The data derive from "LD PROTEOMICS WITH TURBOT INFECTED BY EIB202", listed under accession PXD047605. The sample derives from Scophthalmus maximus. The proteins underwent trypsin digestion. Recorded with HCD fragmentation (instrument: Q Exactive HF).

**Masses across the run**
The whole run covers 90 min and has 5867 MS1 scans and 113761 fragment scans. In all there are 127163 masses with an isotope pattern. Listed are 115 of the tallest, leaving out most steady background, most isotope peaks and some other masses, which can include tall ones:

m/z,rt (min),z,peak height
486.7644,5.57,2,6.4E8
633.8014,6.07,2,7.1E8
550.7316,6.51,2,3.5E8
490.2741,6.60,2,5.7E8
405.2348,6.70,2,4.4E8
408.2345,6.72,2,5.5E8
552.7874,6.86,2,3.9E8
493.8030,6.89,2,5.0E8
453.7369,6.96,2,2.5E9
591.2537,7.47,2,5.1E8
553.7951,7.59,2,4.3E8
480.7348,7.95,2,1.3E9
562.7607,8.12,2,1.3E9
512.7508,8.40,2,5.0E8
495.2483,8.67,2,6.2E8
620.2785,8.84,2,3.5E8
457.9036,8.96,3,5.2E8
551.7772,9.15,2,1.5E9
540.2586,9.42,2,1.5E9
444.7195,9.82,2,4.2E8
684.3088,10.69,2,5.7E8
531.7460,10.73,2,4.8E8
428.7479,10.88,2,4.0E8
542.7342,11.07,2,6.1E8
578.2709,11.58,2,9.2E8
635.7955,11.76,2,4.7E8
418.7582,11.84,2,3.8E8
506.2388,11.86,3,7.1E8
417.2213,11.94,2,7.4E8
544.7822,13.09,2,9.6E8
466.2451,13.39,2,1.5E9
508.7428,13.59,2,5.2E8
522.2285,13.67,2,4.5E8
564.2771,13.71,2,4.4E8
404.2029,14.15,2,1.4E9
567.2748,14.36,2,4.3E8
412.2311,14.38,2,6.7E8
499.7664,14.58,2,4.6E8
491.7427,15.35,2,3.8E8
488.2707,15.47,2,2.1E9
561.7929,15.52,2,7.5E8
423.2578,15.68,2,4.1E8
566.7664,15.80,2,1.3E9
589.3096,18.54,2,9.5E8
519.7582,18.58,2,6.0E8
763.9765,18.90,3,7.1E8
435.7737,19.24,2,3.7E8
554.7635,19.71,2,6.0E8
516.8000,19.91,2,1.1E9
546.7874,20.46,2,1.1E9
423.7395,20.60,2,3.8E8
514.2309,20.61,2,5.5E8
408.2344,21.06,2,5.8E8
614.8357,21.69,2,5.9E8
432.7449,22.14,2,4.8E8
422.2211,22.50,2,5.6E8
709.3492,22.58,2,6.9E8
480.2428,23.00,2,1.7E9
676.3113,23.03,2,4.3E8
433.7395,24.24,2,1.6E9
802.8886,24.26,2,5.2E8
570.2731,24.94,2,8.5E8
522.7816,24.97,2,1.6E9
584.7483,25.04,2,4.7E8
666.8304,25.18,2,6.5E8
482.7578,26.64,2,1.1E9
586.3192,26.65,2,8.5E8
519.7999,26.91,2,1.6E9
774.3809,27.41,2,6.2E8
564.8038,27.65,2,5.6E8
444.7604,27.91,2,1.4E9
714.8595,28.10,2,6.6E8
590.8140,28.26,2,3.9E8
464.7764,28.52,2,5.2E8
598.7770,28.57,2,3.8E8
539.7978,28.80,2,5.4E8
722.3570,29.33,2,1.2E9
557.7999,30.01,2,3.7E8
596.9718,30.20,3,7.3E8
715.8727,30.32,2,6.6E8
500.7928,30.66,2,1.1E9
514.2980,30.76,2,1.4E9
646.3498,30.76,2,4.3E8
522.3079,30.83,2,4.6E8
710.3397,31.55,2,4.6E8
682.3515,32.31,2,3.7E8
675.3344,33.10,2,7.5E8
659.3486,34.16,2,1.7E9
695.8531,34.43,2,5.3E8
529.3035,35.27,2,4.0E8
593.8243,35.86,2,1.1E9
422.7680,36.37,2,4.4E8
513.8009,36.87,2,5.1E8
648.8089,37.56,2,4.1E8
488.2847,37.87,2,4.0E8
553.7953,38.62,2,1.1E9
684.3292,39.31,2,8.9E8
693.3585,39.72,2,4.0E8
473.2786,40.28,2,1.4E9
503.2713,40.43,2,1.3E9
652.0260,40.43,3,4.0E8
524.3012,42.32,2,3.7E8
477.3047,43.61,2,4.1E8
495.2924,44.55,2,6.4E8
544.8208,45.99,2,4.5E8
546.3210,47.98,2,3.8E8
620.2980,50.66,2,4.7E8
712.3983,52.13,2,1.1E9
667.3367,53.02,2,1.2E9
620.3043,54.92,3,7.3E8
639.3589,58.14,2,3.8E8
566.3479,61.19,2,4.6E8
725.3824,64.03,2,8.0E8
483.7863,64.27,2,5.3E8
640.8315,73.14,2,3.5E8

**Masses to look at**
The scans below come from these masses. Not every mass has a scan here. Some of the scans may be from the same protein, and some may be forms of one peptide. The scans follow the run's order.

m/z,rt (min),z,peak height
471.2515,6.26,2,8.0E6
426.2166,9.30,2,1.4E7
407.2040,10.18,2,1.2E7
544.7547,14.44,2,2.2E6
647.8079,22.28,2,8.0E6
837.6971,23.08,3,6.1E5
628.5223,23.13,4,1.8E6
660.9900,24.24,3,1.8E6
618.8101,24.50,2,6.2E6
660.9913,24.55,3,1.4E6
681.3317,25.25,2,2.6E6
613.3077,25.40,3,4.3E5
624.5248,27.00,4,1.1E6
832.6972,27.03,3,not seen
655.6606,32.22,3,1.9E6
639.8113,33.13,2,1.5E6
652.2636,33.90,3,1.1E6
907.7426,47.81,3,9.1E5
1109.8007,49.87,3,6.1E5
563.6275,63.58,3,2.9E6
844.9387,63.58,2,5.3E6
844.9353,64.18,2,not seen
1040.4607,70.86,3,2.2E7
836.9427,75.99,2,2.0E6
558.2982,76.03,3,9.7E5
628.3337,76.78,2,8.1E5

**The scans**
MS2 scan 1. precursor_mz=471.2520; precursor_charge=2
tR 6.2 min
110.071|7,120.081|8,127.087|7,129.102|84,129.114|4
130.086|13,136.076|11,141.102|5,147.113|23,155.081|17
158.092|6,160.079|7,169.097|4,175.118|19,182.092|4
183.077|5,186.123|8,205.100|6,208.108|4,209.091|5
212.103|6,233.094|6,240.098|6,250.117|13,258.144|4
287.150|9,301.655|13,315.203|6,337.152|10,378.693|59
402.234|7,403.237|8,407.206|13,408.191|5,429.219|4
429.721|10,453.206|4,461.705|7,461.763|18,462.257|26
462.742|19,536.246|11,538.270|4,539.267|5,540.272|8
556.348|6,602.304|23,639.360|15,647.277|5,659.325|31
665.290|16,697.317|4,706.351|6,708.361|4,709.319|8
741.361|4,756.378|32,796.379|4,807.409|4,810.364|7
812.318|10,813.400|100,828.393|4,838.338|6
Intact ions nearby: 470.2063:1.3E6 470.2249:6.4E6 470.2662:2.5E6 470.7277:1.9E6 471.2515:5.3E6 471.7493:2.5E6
ID: KGPGPGSWR - very strong
Assigned peaks: 127.09: internal-GP-CO; 129.11: immonium R; 155.08: internal-GP; 158.09: y1-NH3; 169.10: b2-NH3; 175.12: y1; 186.12: b2; 212.10: internal-GPG; 301.66: y5 2+; 378.69: y7 2+; 407.21: y8 2+; 462.74: precursor-NH3 2+; 602.30: y5; 659.33: y6; 756.38: y7; 796.38: y8-NH3; 813.40: y8

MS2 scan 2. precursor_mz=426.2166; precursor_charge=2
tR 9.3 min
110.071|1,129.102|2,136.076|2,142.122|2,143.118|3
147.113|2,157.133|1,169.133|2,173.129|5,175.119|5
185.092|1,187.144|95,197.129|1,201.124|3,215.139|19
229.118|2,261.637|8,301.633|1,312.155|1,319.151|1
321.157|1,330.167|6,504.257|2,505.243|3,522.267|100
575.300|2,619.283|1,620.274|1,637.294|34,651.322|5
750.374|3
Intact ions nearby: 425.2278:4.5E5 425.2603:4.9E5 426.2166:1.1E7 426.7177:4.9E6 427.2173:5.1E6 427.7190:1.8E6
ID: TLDPSYR - strong
Assigned peaks: 136.08: immonium Y; 175.12: y1; 185.09: internal-PS; 187.14: a2; 197.13: b2-H2O; 201.12: internal-LD-CO; 215.14: b2; 229.12: internal-LD; 261.64: y4 2+; 312.16: b3-H2O; 319.15: y5 2+; 321.16: y2-NH3; 330.17: b3; 504.26: y4-H2O; 505.24: y4-NH3; 522.27: y4; 619.28: y5-H2O; 637.29: y5; 750.37: y6

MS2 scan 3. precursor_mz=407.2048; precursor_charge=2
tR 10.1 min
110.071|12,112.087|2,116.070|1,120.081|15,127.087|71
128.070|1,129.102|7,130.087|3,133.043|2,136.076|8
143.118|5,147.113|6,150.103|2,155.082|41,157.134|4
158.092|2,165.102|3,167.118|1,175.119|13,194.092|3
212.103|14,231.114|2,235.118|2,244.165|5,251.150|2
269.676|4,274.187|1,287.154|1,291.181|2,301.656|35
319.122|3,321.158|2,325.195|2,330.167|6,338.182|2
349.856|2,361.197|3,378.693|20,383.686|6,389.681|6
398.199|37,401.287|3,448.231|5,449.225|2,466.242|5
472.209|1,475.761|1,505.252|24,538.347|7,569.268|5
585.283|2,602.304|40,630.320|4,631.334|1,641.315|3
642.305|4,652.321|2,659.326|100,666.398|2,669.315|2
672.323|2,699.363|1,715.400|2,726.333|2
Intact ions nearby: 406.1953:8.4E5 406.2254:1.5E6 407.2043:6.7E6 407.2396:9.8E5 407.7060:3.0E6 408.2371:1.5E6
Against scan 1, this peptide measures about 128.09 Da lighter. The peaks in common include that scan's y1, y5, y5 2+, y6 and y7 2+.
ID: GPGPGSWR - very strong
Assigned peaks: 112.09: immonium R-NH3; 127.09: a2; 155.08: b2; 158.09: y1-NH3; 175.12: y1; 194.09: b3-H2O; 212.10: b3; 301.66: y5 2+; 321.16: y6-H2O 2+; 330.17: y6 2+; 361.20: y2; 378.69: y7 2+; 398.20: precursor-H2O 2+; 448.23: y3; 505.25: y4; 585.28: y5-NH3; 602.30: y5; 641.32: y6-H2O; 642.31: y6-NH3; 659.33: y6

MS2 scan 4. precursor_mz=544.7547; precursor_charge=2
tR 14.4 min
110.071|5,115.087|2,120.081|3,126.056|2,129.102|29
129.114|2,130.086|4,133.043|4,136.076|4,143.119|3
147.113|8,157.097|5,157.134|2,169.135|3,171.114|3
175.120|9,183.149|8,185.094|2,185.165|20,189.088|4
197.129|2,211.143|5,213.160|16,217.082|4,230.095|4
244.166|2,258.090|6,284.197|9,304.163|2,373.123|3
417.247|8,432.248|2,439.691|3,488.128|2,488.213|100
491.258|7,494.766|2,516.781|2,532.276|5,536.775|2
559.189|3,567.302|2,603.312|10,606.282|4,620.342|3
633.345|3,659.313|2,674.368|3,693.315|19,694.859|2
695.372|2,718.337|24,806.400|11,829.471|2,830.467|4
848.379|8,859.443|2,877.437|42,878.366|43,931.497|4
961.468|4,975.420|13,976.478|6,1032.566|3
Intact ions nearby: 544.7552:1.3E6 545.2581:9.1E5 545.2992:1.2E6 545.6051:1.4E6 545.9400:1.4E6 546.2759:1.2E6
ID: LPC(cam)DADIER - very strong
Assigned peaks: 129.11: immonium R; 133.04: immonium C(cam); 175.12: y1; 183.15: a2; 211.14: b2; 230.10: internal-PC(cam)-CO; 258.09: internal-PC(cam); 304.16: y2; 417.25: y3; 439.69: y7 2+; 488.21: y8 2+; 532.28: y4; 603.31: y5; 718.34: y6; 878.37: y7; 975.42: y8

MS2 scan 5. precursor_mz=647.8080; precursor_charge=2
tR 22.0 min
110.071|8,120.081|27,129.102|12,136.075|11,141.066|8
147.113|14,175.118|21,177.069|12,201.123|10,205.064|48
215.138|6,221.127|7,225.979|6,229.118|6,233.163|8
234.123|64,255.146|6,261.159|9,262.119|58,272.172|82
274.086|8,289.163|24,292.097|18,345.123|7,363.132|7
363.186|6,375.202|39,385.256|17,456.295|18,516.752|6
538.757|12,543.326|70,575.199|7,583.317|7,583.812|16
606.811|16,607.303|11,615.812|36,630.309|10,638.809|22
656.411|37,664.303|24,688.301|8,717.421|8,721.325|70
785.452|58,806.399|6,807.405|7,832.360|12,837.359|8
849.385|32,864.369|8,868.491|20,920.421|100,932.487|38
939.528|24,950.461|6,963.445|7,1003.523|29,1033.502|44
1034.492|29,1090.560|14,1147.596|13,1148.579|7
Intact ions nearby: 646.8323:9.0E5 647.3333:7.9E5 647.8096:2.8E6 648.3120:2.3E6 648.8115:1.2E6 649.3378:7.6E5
ID: M(ox)GSAM(ox)ELSAIPR - very strong
Assigned peaks: 141.07: b2-CH4SO; 175.12: y1; 177.07: a2; 205.06: b2; 255.15: y2-NH3; 272.17: y2; 274.09: b3-H2O; 292.10: b3; 345.12: b4-H2O; 363.13: b4; 385.26: y3; 456.30: y4; 543.33: y5; 615.81: precursor-CH4SO 2+; 638.81: precursor-H2O 2+; 656.41: y6; 688.30: b7-CH4SO; 785.45: y7; 868.49: y8-CH4SO; 932.49: y8; 939.53: y9-CH4SO; 1003.52: y9; 1090.56: y10

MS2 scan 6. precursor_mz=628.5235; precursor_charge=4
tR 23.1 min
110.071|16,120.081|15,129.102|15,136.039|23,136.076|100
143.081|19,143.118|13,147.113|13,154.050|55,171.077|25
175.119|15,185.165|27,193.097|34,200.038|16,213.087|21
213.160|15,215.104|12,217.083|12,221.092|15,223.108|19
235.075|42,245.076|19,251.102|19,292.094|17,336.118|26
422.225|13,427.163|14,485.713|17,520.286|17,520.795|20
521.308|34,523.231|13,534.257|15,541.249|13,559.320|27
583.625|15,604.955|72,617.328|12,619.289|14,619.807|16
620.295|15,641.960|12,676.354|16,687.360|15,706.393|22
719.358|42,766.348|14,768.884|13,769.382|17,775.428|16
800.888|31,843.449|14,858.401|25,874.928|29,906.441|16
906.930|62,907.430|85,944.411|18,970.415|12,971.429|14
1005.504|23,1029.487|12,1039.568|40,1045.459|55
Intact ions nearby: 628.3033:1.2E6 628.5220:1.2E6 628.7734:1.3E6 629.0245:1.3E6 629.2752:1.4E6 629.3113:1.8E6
ID: SM(ox)GYDEPDYGM(ox)GHPVHFSTVPR - very strong
Assigned peaks: 110.07: immonium H; 120.08: immonium F; 136.08: immonium Y; 171.08: b2-CH4SO; 175.12: y1; 235.08: b2; 292.09: b3; 336.12: internal-GYD; 422.23: y7 2+; 520.29: y9 2+; 534.26: y14 3+; 559.32: y5; 604.96: y16 3+; 617.33: y11 2+; 687.36: y13-CH4SO 2+; 706.39: y6; 719.36: y13 2+; 768.88: y14-CH4SO 2+; 769.38: y14-CH4SO 2+ isotope; 800.89: y14 2+; 843.45: y7; 858.40: y15 2+; 874.93: y16-CH4SO 2+; 906.93: y16 2+; 907.43: y16 2+ isotope; 1039.57: y9

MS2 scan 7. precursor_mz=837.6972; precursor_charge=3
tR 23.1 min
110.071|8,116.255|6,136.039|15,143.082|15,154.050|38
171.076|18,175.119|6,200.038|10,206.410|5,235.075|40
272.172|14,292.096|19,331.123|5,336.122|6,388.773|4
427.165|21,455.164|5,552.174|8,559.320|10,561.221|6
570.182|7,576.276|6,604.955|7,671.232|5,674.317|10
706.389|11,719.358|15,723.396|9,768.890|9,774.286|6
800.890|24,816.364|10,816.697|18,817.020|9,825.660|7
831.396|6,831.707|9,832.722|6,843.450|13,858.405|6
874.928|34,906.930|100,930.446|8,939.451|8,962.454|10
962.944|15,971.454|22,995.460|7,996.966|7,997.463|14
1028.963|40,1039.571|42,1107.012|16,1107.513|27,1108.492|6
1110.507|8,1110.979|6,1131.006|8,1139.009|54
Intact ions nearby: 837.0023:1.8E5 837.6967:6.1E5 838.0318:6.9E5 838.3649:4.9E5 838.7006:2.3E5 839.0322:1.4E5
The same neutral mass as scan 6, in a different charge state and at about the same time. The peaks in common include that scan's y5, y6, y7, y9, y13 2+, y14 2+, y15 2+ and y16 2+.
ID: SM(ox)GYDEPDYGM(ox)GHPVHFSTVPR - very strong
Assigned peaks: 110.07: immonium H; 171.08: b2-CH4SO; 175.12: y1; 235.08: b2; 272.17: y2; 292.10: b3; 336.12: internal-GYD; 427.17: a4; 455.16: b4; 552.17: b5-H2O; 559.32: y5; 570.18: b5; 706.39: y6; 719.36: y13 2+; 768.89: y14-CH4SO 2+; 800.89: y14 2+; 816.36: precursor-CH4SO 3+; 816.70: precursor-CH4SO 3+ isotope; 843.45: y7; 858.41: y15 2+; 874.93: y16-CH4SO 2+; 906.93: y16 2+; 939.45: y17-CH4SO 2+; 962.45: y17-H2O 2+; 962.94: y17-NH3 2+; 971.45: y17 2+; 996.97: y18-CH4SO 2+; 997.46: y18-CH4SO 2+ isotope; 1028.96: y18 2+; 1039.57: y9; 1107.01: y20-CH4SO 2+; 1107.51: y20-CH4SO 2+ isotope; 1110.51: y19 2+; 1139.01: y20 2+

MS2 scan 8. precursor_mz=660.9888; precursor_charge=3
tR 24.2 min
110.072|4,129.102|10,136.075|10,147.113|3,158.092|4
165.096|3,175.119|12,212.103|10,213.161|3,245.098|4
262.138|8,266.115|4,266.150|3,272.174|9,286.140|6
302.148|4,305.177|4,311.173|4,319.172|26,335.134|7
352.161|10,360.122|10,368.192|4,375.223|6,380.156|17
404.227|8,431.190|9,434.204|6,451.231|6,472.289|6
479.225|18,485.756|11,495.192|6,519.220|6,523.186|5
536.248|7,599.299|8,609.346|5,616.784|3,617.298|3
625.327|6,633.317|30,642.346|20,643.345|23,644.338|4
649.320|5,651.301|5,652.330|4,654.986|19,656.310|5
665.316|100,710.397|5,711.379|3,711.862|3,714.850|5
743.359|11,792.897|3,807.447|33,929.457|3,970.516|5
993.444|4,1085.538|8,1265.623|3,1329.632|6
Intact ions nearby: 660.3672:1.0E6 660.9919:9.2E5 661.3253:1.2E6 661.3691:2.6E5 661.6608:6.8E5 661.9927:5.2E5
ID: QGPNVGVPM(ox)DYPTHTVPR - very strong
Assigned peaks: 110.07: immonium H; 136.08: immonium Y; 158.09: a2; 175.12: y1; 212.10: internal-PN; 245.10: internal-PM(ox); 266.12: b3-NH3; 272.17: y2; 305.18: y5 2+; 311.17: internal-PNV; 360.12: internal-PM(ox)D; 368.19: internal-GPNV; 380.16: b4-NH3; 404.23: y7 2+; 472.29: y4; 479.23: b5-NH3; 485.76: y8 2+; 523.19: internal-PM(ox)DY; 536.25: b6-NH3; 599.30: y16 3+; 609.35: y5; 616.78: y10 2+; 633.32: y11-CH4SO 2+; 652.33: b7; 654.99: precursor-H2O 3+; 656.31: y11-H2O 2+; 665.32: y11 2+; 710.40: y6; 714.85: y12 2+; 743.36: y13 2+; 792.90: y14 2+; 807.45: y7; 970.52: y8; 993.44: b10-H2O; 1085.54: y9; 1265.62: y11-CH4SO; 1329.63: y11

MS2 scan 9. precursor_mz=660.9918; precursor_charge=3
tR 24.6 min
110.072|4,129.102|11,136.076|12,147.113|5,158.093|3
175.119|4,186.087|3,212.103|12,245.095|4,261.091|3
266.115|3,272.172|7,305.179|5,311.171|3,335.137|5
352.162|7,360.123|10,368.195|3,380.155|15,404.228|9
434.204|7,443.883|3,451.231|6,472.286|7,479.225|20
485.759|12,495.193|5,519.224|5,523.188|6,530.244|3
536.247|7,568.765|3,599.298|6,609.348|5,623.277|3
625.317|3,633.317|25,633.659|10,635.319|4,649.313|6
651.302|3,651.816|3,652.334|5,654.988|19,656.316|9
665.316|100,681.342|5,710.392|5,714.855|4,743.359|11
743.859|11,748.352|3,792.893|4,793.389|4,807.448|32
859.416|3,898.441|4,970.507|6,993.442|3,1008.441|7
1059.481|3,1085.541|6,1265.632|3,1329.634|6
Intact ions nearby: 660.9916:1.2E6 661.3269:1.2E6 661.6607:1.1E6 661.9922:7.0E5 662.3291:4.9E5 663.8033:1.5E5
The same precursor as scan 8 and at about the same time. The peaks in common include that scan's y8 2+, y9, y11, y11 2+, y12 2+, y13 2+, y14 2+ and y16 3+.
ID: QGPNVGVPM(ox)DYPTHTVPR - very strong
Assigned peaks: 110.07: immonium H; 136.08: immonium Y; 158.09: a2; 175.12: y1; 186.09: b2; 212.10: internal-PN; 245.10: internal-PM(ox); 266.12: b3-NH3; 272.17: y2; 305.18: y5 2+; 311.17: internal-PNV; 360.12: internal-PM(ox)D; 368.20: internal-GPNV; 380.16: b4-NH3; 404.23: y7 2+; 472.29: y4; 479.23: b5-NH3; 485.76: y8 2+; 523.19: internal-PM(ox)DY; 536.25: b6-NH3; 599.30: y16 3+; 609.35: y5; 633.32: y11-CH4SO 2+; 635.32: b7-NH3; 652.33: b7; 654.99: precursor-H2O 3+; 656.32: y11-H2O 2+; 665.32: y11 2+; 710.39: y6; 714.86: y12 2+; 743.36: y13 2+; 743.86: y13 2+ isotope; 792.89: y14 2+; 793.39: y14 2+ isotope; 807.45: y7; 898.44: y16 2+; 970.51: y8; 993.44: b10-H2O; 1085.54: y9; 1265.63: y11-CH4SO; 1329.63: y11

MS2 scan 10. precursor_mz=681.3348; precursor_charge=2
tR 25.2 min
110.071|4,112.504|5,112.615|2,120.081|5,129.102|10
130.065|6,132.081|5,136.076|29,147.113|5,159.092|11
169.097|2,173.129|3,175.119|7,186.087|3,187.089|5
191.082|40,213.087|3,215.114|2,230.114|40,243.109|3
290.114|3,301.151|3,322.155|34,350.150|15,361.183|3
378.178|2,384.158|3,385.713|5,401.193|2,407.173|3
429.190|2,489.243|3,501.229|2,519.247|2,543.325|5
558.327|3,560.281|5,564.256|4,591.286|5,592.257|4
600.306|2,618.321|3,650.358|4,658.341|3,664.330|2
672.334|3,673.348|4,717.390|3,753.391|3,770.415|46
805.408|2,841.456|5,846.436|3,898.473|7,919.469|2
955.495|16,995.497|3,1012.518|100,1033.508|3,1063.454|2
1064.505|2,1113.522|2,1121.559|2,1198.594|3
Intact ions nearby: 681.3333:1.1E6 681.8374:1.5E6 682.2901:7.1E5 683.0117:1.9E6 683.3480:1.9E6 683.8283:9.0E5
ID: YWGGGAPLAQGER - very strong
Assigned peaks: 136.08: immonium Y; 159.09: immonium W; 169.10: internal-AP; 175.12: y1; 186.09: internal-QG; 243.11: internal-GGGA; 322.16: a2; 350.15: b2; 361.18: y3; 385.71: y7 2+; 407.17: b3; 489.24: y4; 560.28: y5; 564.26: a6; 591.29: y12-NH3 2+; 592.26: b6; 672.33: precursor-H2O 2+; 753.39: y7-NH3; 770.42: y7; 841.46: y8; 898.47: y9; 955.50: y10; 995.50: y11-NH3; 1012.52: y11; 1198.59: y12

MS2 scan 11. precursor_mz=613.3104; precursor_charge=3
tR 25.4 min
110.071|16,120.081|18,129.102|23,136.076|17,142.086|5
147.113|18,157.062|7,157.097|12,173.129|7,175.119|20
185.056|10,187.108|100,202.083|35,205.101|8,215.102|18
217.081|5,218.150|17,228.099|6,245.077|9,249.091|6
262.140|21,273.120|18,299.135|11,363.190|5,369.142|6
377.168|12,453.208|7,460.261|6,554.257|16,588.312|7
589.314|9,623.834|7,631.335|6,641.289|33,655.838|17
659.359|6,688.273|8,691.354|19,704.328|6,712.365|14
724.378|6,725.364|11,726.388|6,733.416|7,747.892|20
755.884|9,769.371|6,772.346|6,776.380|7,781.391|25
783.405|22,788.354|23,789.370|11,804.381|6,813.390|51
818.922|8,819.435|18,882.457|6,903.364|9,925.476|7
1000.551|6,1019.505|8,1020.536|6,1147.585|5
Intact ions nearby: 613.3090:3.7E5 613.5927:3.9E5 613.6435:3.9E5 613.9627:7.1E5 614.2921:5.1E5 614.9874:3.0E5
ID: SNAAAYLQHLTYKN(deam)DK - very strong
Assigned peaks: 110.07: immonium H; 129.10: y1-H2O; 136.08: immonium Y; 147.11: y1; 185.06: b2-NH3; 202.08: b2; 262.14: y2; 273.12: b3; 377.17: y3; 712.37: y11 2+; 747.89: y12 2+; 769.37: y6; 783.41: y13 2+; 818.92: y14 2+; 882.46: y7; 1019.51: y8; 1147.59: y9

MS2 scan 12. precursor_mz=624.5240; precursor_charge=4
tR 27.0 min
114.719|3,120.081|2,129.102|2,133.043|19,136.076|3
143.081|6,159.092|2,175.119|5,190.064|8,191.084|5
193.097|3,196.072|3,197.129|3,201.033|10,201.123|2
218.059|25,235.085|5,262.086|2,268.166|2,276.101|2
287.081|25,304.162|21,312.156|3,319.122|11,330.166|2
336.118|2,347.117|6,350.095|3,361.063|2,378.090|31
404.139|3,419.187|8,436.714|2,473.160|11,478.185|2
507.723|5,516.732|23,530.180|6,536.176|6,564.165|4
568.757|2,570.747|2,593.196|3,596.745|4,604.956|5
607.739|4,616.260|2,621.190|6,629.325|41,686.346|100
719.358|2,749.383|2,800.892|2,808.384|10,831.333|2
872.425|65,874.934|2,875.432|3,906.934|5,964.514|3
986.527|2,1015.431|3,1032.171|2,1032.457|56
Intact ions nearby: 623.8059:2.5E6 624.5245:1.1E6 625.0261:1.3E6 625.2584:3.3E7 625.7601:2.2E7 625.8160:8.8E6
Relative to scan 6, this peptide measures about 16.00 Da lighter. Shared peaks include scan 6's y1, y13 2+, y14 2+, y16 2+ and y16 3+. Shifted by that mass: scan 6's b3 to 276.10.
ID: SMGYDEPDYGM(ox)GHPVHFSTVPR - weak
Assigned peaks: 120.08: immonium F; 136.08: immonium Y; 175.12: y1; 191.08: a2; 276.10: b3; 536.18: b5-H2O; 604.96: y16 3+; 719.36: y13 2+; 800.89: y14 2+; 874.93: y16-CH4SO 2+; 875.43: y16-CH4SO 2+ isotope; 906.93: y16 2+
Probably co-isolated: GC(cam)C(cam)WGPLDER (2+, m/z 625.26): 218.06: b2; 304.16: y2; 378.09: b3; 419.19: y3; 621.19: b5; 629.33: y5; 686.35: y6; 831.33: b7; 872.43: y7; 1032.46: y8

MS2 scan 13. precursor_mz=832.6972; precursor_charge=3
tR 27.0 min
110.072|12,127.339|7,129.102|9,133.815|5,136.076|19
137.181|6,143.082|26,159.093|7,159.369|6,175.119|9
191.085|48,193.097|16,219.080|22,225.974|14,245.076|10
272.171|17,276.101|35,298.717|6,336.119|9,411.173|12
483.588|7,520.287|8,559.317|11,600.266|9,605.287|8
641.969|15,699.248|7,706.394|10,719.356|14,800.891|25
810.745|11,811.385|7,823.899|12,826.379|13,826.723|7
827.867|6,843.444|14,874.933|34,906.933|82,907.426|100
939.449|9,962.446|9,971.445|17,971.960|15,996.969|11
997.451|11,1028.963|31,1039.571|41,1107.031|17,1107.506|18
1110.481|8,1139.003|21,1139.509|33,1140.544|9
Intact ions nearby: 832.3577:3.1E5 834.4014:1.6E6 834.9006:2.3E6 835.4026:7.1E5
ID: SMGYDEPDYGM(ox)GHPVHFSTVPR selected as M+1 - very strong
Assigned peaks: 110.07: immonium H; 136.08: immonium Y; 175.12: y1; 191.09: a2; 219.08: b2; 245.08: internal-DE; 272.17: y2; 276.10: b3; 336.12: internal-GYD; 520.29: y9 2+; 559.32: y5; 706.39: y6; 719.36: y13 2+; 800.89: y14 2+; 843.44: y7; 874.93: y16-CH4SO 2+; 906.93: y16 2+; 939.45: y17-CH4SO 2+; 962.45: y17-H2O 2+; 971.45: y17 2+; 996.97: y18-CH4SO 2+; 1028.96: y18 2+; 1039.57: y9; 1110.48: y19 2+; 1139.00: y20 2+; 1139.51: y20 2+ isotope

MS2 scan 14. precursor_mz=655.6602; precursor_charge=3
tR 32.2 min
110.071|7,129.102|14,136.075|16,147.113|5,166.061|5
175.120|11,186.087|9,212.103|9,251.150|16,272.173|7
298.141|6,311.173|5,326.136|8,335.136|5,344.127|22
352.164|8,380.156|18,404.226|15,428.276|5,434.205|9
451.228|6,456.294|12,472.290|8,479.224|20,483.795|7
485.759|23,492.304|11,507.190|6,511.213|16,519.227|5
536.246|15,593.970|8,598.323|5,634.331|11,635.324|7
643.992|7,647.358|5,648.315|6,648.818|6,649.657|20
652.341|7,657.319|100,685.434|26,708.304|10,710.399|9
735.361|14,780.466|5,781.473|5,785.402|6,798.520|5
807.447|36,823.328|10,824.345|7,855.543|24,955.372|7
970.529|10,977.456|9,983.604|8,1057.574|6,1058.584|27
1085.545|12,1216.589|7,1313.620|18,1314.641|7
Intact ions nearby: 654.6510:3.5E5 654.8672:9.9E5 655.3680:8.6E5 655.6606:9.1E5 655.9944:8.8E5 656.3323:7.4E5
Against scan 8, this peptide measures about 15.99 Da lighter. Recurring here: that scan's y1, y2, y4, y6, y7, y7 2+, y8 2+ and y9. Shifted by that mass, divided by the ion's charge: scan 8's y11 to 1313.62, y11 2+ to 657.32, y13 2+ to 735.36, y16 3+ to 593.97.
ID: QGPNVGVPMDYPTHTVPR - very strong
Assigned peaks: 110.07: immonium H; 136.08: immonium Y; 175.12: y1; 186.09: b2; 212.10: internal-PN; 272.17: y2; 311.17: internal-PNV; 344.13: internal-PMD; 380.16: b4-NH3; 404.23: y7 2+; 472.29: y4; 479.22: b5-NH3; 485.76: y8 2+; 507.19: internal-PMDY; 536.25: b6-NH3; 593.97: y16 3+; 634.33: b7-H2O; 635.32: b7-NH3; 648.32: y11-H2O 2+; 648.82: y11-NH3 2+; 649.66: precursor-H2O 3+; 652.34: b7; 657.32: y11 2+; 710.40: y6; 735.36: y13 2+; 807.45: y7; 977.46: b10-H2O; 1085.55: y9; 1216.59: y10; 1313.62: y11

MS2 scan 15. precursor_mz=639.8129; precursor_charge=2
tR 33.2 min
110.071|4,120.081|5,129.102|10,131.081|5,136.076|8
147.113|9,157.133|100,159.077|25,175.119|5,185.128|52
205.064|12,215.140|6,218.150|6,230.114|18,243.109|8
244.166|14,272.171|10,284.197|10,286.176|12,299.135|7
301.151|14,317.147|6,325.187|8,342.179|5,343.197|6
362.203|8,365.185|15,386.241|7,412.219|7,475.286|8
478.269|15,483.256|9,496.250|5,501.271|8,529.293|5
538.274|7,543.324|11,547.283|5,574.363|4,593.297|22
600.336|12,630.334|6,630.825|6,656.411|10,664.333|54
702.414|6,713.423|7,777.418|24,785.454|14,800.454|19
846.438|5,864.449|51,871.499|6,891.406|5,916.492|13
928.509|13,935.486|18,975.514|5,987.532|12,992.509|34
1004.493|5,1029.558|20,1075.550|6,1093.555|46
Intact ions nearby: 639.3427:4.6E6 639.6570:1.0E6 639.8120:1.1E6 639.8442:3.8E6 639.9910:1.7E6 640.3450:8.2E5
Relative to scan 5, this peptide measures about 15.99 Da lighter. The peaks in common include that scan's b2, y1, y2, y5, y6 and y7. Shifted by that mass: that scan's y8 to 916.49, y9 to 987.53.
ID: M(ox)GSAMELSAIPR - strong
Assigned peaks: 175.12: y1; 205.06: b2; 272.17: y2; 299.14: b4-CH4SO; 543.32: y5; 656.41: y6; 785.45: y7; 916.49: y8; 987.53: y9
Probably co-isolated: AITGASLADIM(ox)AK (2+, m/z 639.34): 147.11: y1; 185.13: b2; 218.15: y2; 286.18: b3; 343.20: b4; 365.19: y3; 478.27: y4; 593.30: y5; 664.33: y6; 777.42: y7; 864.45: y8; 935.49: y9; 992.51: y10; 1093.56: y11

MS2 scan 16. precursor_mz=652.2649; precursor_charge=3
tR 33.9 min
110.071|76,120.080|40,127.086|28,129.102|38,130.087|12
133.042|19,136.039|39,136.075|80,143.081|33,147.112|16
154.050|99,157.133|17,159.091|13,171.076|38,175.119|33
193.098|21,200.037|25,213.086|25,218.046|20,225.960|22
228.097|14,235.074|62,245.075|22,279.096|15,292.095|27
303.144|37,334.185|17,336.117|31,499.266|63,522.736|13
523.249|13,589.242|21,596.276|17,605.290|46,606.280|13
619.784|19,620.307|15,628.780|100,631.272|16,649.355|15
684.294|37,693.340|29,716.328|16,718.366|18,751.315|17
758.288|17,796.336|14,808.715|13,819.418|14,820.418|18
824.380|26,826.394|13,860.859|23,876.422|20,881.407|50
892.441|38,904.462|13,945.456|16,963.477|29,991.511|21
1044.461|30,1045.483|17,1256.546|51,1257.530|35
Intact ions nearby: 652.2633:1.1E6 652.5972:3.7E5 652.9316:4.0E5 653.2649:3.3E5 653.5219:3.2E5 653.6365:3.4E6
Against scan 6, the neutral mass is about 556.29 Da lighter. The peaks in common include that scan's b2 and b3. Moved by the same mass, divided by the ion's charge: that scan's y14 2+ to 522.74 (y9 2+ here), y16 2+ to 628.78 (y11 2+ here).
ID: SM(ox)GYDEPDYGMGHPVHF - very strong
Assigned peaks: 110.07: immonium H; 120.08: immonium F; 136.08: immonium Y; 171.08: b2-CH4SO; 213.09: internal-PD; 228.10: b3-CH4SO; 235.07: b2; 245.08: internal-DE; 279.10: internal-YD; 292.10: b3; 303.14: y2; 334.19: internal-HPV; 336.12: internal-GYD; 499.27: y4; 522.74: y9 2+; 619.78: y11-H2O 2+; 628.78: y11 2+; 684.29: y12-H2O 2+; 693.34: y6; 824.38: y7; 860.86: y15 2+; 881.41: y8; 1044.46: y9; 1256.55: y11

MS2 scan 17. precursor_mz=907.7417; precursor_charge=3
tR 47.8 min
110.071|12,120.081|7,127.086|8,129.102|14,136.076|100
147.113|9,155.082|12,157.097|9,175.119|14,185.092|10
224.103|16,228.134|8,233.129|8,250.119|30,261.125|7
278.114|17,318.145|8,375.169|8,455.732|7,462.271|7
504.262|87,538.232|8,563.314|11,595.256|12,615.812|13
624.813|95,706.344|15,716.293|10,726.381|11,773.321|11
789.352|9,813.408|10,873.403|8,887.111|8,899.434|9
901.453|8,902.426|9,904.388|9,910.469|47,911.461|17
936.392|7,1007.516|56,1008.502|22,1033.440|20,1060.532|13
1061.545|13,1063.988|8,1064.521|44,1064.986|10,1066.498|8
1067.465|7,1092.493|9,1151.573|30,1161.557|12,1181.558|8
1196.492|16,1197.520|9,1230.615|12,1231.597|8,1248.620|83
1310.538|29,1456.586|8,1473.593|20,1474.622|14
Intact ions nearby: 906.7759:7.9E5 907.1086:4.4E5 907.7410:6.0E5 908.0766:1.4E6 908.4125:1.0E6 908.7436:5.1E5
ID: NYPYGPPGGYDEYPSGPPSYTSLSR - very strong
Assigned peaks: 127.09: internal-GP-CO; 136.08: immonium Y; 155.08: internal-GP; 157.10: internal-PS-CO; 175.12: y1; 185.09: internal-PS; 233.13: internal-YP-CO; 250.12: a2; 261.13: internal-YP; 278.11: b2; 318.15: internal-PYG; 375.17: b3; 455.73: y8 2+; 462.27: y4; 504.26: y9 2+; 538.23: b4; 563.31: y5; 595.26: b5; 615.81: y12-H2O 2+; 624.81: y12 2+; 706.34: y13 2+; 726.38: y6; 789.35: b7; 813.41: y7; 910.47: y8; 1007.52: y9; 1063.99: y20 2+; 1064.52: y10; 1092.49: y21 2+; 1151.57: y11; 1230.62: y12-H2O; 1231.60: y12-NH3; 1248.62: y12; 1310.54: b12; 1456.59: b13-NH3; 1473.59: b13

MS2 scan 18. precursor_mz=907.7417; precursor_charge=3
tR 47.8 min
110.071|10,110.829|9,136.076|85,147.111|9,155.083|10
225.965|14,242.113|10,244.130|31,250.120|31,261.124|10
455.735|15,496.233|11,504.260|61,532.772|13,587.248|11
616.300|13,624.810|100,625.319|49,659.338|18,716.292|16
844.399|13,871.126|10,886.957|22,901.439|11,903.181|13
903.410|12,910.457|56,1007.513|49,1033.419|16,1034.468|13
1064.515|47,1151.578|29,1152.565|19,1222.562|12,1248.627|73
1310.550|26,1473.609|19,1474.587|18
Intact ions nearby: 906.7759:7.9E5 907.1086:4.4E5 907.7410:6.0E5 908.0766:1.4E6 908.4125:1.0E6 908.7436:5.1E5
The same precursor as scan 17 and at about the same time. Recurring here: scan 17's b13, y8, y8 2+, y9, y9 2+, y11, y12 and y12 2+.
ID: NYPYGPPGGYDEYPSGPPSYTSLSR - strong
Assigned peaks: 136.08: immonium Y; 155.08: internal-GP; 242.11: internal-PSG; 250.12: a2; 261.12: internal-YP; 455.74: y8 2+; 504.26: y9 2+; 532.77: y10 2+; 587.25: internal-PPGGYD; 616.30: y12-NH3 2+; 624.81: y12 2+; 903.41: b9; 910.46: y8; 1007.51: y9; 1151.58: y11; 1222.56: y23 2+; 1248.63: y12; 1310.55: b12; 1473.61: b13

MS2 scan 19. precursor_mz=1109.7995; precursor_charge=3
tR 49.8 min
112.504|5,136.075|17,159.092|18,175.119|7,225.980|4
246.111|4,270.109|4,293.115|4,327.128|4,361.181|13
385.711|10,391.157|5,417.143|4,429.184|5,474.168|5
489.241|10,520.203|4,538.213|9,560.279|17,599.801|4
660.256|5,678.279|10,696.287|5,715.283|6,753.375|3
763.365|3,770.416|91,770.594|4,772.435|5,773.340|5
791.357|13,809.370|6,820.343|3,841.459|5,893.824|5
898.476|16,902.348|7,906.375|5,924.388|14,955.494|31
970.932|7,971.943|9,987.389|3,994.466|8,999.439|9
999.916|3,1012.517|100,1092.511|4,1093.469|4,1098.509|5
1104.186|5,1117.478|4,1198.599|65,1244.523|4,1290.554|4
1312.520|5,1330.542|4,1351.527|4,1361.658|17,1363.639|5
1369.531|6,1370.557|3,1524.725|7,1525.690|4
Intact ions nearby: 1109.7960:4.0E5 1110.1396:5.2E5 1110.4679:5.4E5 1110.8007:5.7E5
Against scan 10, the neutral mass is about 1965.72 Da heavier. Shared peaks include that scan's y5, y7, y7 2+, y8, y9, y10, y11 and y12.
ID: TGSYEGTLDGDM(ox)SGPGDM(ox)YYWGGGAPLAQGER - very strong
Assigned peaks: 136.08: immonium Y; 159.09: immonium W; 175.12: y1; 246.11: b3; 270.11: internal-PGD; 293.12: internal-YE; 327.13: internal-GPGD; 361.18: y3; 385.71: y7 2+; 391.16: b4-H2O; 417.14: internal-PGDM(ox); 474.17: internal-M(ox)YY; 489.24: y4; 520.20: b5-H2O; 538.21: b5; 560.28: y5; 599.80: y12 2+; 678.28: b7-H2O; 696.29: b7; 770.42: y7; 791.36: b8-H2O; 809.37: b8; 841.46: y8; 898.48: y9; 906.38: b9-H2O; 924.39: b9; 955.49: y10; 970.93: y18 2+; 999.44: y19 2+; 1012.52: y11; 1198.60: y12; 1361.66: y13; 1369.53: b14-H2O; 1524.73: y14

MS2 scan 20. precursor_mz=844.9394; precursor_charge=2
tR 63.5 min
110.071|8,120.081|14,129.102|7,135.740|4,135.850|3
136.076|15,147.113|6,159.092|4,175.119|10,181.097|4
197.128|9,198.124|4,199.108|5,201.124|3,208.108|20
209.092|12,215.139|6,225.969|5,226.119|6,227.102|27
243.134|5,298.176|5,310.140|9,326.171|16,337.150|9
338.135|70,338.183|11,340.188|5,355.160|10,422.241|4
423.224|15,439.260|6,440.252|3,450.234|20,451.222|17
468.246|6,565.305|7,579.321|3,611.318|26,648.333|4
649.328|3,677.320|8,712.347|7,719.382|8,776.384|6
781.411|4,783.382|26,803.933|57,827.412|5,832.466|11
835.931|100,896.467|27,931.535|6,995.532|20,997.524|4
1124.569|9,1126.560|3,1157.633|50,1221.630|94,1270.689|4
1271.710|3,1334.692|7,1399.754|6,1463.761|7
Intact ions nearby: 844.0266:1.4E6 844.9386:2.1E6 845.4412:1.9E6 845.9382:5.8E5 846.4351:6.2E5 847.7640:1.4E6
ID: QPELPEVIAM(ox)LNYR - very strong
Assigned peaks: 136.08: immonium Y; 175.12: y1; 198.12: a2; 199.11: internal-PE-CO; 208.11: b2-H2O; 209.09: b2-NH3; 215.14: internal-EL-CO; 226.12: b2; 227.10: internal-PE; 243.13: internal-EL; 326.17: internal-PEV; 337.15: b3-H2O; 338.14: b3-NH3; 338.18: y2; 340.19: internal-PEL; 355.16: b3; 440.25: a4; 450.23: b4-H2O; 451.22: b4-NH3; 468.25: b4; 565.31: b5; 579.32: y10-CH4SO 2+; 611.32: y10 2+; 677.32: b6-NH3; 712.35: y5; 719.38: y6-CH4SO; 776.38: b7-NH3; 783.38: y6; 832.47: y7-CH4SO; 835.93: precursor-H2O 2+; 896.47: y7; 931.54: y8-CH4SO; 995.53: y8; 1124.57: b10; 1157.63: y10-CH4SO; 1221.63: y10; 1399.75: y12-CH4SO; 1463.76: y12

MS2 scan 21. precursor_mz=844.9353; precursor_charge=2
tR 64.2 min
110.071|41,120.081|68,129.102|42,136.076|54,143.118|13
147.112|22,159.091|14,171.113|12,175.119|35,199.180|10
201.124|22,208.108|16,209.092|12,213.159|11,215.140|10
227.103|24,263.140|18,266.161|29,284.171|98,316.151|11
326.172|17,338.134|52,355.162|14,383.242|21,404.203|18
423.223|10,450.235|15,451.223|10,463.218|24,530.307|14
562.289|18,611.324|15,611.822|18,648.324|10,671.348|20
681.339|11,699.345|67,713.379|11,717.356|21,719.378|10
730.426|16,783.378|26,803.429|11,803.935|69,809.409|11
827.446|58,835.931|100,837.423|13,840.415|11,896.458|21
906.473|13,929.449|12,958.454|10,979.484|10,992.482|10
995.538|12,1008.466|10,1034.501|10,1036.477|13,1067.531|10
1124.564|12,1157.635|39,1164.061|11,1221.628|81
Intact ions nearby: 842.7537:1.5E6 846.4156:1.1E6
The same precursor as scan 20. Shared peaks include scan 20's b3, b10, y1, y6, y7, y8, y10 and y10 2+.
ID: QPELPEVIAM(ox)LNYR - very strong
Assigned peaks: 136.08: immonium Y; 175.12: y1; 208.11: b2-H2O; 209.09: b2-NH3; 326.17: internal-PEV; 338.13: b3-NH3; 355.16: b3; 450.24: b4-H2O; 451.22: b4-NH3; 611.32: y10 2+; 611.82: y10 2+ isotope; 719.38: y6-CH4SO; 783.38: y6; 835.93: precursor-H2O 2+; 896.46: y7; 995.54: y8; 1124.56: b10; 1157.64: y10-CH4SO; 1221.63: y10

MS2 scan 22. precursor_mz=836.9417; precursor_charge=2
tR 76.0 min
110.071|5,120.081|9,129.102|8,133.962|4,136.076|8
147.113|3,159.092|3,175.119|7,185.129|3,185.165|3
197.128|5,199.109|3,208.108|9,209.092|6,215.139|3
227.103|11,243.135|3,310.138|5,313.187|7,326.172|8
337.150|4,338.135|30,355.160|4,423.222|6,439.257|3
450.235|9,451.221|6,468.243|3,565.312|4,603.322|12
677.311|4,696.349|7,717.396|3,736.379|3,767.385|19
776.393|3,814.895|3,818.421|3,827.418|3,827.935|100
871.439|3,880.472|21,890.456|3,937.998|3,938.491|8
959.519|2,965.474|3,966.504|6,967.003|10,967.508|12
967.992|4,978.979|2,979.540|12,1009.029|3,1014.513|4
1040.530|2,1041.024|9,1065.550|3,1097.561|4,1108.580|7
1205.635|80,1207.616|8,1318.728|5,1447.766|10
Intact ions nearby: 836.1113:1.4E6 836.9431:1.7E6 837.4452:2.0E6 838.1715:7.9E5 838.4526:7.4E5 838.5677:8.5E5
Relative to scan 21, this peptide measures about 15.99 Da lighter. Shared peaks include scan 21's b3 and y1. Shifted by that mass: scan 21's b10 to 1108.58, y6 to 767.39, y7 to 880.47, y8 to 979.54, y10 to 1205.64.
ID: QPELPEVIAMLNYR - very strong
Assigned peaks: 136.08: immonium Y; 175.12: y1; 185.13: internal-IA; 199.11: internal-PE-CO; 208.11: b2-H2O; 209.09: b2-NH3; 215.14: internal-EL-CO; 227.10: internal-PE; 243.14: internal-EL; 326.17: internal-PEV; 337.15: b3-H2O; 338.14: b3-NH3; 355.16: b3; 439.26: internal-LPEV; 450.24: b4-H2O; 451.22: b4-NH3; 468.24: b4; 565.31: y4; 603.32: y10 2+; 677.31: b6-NH3; 696.35: y5; 767.39: y6; 776.39: b7-NH3; 827.94: precursor-H2O 2+; 880.47: y7; 959.52: b9-H2O; 979.54: y8; 1108.58: b10; 1205.64: y10; 1318.73: y11; 1447.77: y12

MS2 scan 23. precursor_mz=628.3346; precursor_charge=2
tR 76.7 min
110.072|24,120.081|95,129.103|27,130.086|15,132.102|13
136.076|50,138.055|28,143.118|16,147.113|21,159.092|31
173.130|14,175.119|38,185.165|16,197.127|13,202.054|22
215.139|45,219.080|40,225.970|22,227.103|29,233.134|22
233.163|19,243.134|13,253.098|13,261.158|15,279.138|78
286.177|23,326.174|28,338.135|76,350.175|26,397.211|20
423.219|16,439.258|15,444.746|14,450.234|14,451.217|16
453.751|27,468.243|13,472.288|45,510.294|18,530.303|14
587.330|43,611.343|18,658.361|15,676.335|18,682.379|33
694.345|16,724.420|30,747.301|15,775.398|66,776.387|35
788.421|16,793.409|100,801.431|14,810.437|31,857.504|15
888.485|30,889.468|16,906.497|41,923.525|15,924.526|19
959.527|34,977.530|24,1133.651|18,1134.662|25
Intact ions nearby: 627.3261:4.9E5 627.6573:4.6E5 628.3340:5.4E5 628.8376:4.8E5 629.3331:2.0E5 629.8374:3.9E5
Compared with scan 20, this peptide measures about 433.21 Da lighter. Recurring here: scan 20's b4. Moved by the same mass: that scan's y5 to 279.14 (y2 here), y6 to 350.18 (y3 here), y10 to 788.42 (y7 here).
ID: QPELPEVIAM(ox)L - very strong
Assigned peaks: 132.10: y1; 215.14: y2-CH4SO; 279.14: y2; 286.18: y3-CH4SO; 326.17: internal-PEV; 338.14: b3-NH3; 350.18: y3; 439.26: internal-LPEV; 450.23: b4-H2O; 451.22: b4-NH3; 468.24: b4; 510.29: internal-PEVIA; 676.34: b6-H2O; 694.35: b6; 724.42: y7-CH4SO; 775.40: b7-H2O; 776.39: b7-NH3; 788.42: y7; 793.41: b7; 888.49: b8-H2O; 889.47: b8-NH3; 906.50: b8; 959.53: b9-H2O; 977.53: b9

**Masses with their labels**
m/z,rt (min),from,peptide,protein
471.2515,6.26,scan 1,KGPGPGSWR,Putative catenin delta-1-like (A0A2U9BQZ3)
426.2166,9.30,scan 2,TLDPSYR,Putative catenin delta-1-like (A0A2U9BQZ3)
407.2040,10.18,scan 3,GPGPGSWR,Putative catenin delta-1-like (A0A2U9BQZ3)
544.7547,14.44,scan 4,LPC(cam)DADIER,Putative catenin delta-1-like (A0A2U9BQZ3)
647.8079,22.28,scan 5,M(ox)GSAM(ox)ELSAIPR,Putative catenin delta-1-like (A0A2U9BQZ3)
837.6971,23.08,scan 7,SM(ox)GYDEPDYGM(ox)GHPVHFSTVPR,Putative catenin delta-1-like (A0A2U9BQZ3)
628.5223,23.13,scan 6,SM(ox)GYDEPDYGM(ox)GHPVHFSTVPR,Putative catenin delta-1-like (A0A2U9BQZ3)
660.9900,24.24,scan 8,QGPNVGVPM(ox)DYPTHTVPR,Putative catenin delta-1-like (A0A2U9BQZ3)
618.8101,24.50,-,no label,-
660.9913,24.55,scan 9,QGPNVGVPM(ox)DYPTHTVPR,Putative catenin delta-1-like (A0A2U9BQZ3)
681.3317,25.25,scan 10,YWGGGAPLAQGER,Putative catenin delta-1-like (A0A2U9BQZ3)
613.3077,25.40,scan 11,SNAAAYLQHLTYKN(deam)DK,Putative catenin delta-1-like (A0A2U9BQZ3)
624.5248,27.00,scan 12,SMGYDEPDYGM(ox)GHPVHFSTVPR (uncertain),"Putative catenin delta-1-like (A0A2U9BQZ3), if the peptide is right"
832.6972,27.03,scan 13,SMGYDEPDYGM(ox)GHPVHFSTVPR selected as M+1,Putative catenin delta-1-like (A0A2U9BQZ3)
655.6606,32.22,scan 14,QGPNVGVPMDYPTHTVPR,Putative catenin delta-1-like (A0A2U9BQZ3)
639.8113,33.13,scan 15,M(ox)GSAMELSAIPR,Putative catenin delta-1-like (A0A2U9BQZ3)
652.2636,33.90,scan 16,SM(ox)GYDEPDYGMGHPVHF,Putative catenin delta-1-like (A0A2U9BQZ3)
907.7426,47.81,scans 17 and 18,NYPYGPPGGYDEYPSGPPSYTSLSR,Putative catenin delta-1-like (A0A2U9BQZ3)
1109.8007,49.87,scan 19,TGSYEGTLDGDM(ox)SGPGDM(ox)YYWGGGAPLAQGER,Putative catenin delta-1-like (A0A2U9BQZ3)
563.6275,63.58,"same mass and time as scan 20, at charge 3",QPELPEVIAM(ox)LNYR,Putative catenin delta-1-like (A0A2U9BQZ3)
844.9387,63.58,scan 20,QPELPEVIAM(ox)LNYR,Putative catenin delta-1-like (A0A2U9BQZ3)
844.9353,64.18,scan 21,QPELPEVIAM(ox)LNYR,Putative catenin delta-1-like (A0A2U9BQZ3)
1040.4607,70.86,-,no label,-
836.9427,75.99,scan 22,QPELPEVIAMLNYR,Putative catenin delta-1-like (A0A2U9BQZ3)
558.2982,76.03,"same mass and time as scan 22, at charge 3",QPELPEVIAMLNYR,Putative catenin delta-1-like (A0A2U9BQZ3)
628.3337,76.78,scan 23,QPELPEVIAM(ox)L,Putative catenin delta-1-like (A0A2U9BQZ3)

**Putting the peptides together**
- Scans 1, 2, 3, 4, 5, 6, 7, 8, 9, 10, 11, 13, 14, 15, 16, 17, 18, 19, 20, 21, 22 and 23: 14 peptides of Putative catenin delta-1-like (SMAX5B_019785, A0A2U9BQZ3). These scans cover residues 51-59, 159-201, 211-217, 236-247, 261-282, 295-326, 338-360 and 366-381 of its 946 residues. Scan 12 may belong here too.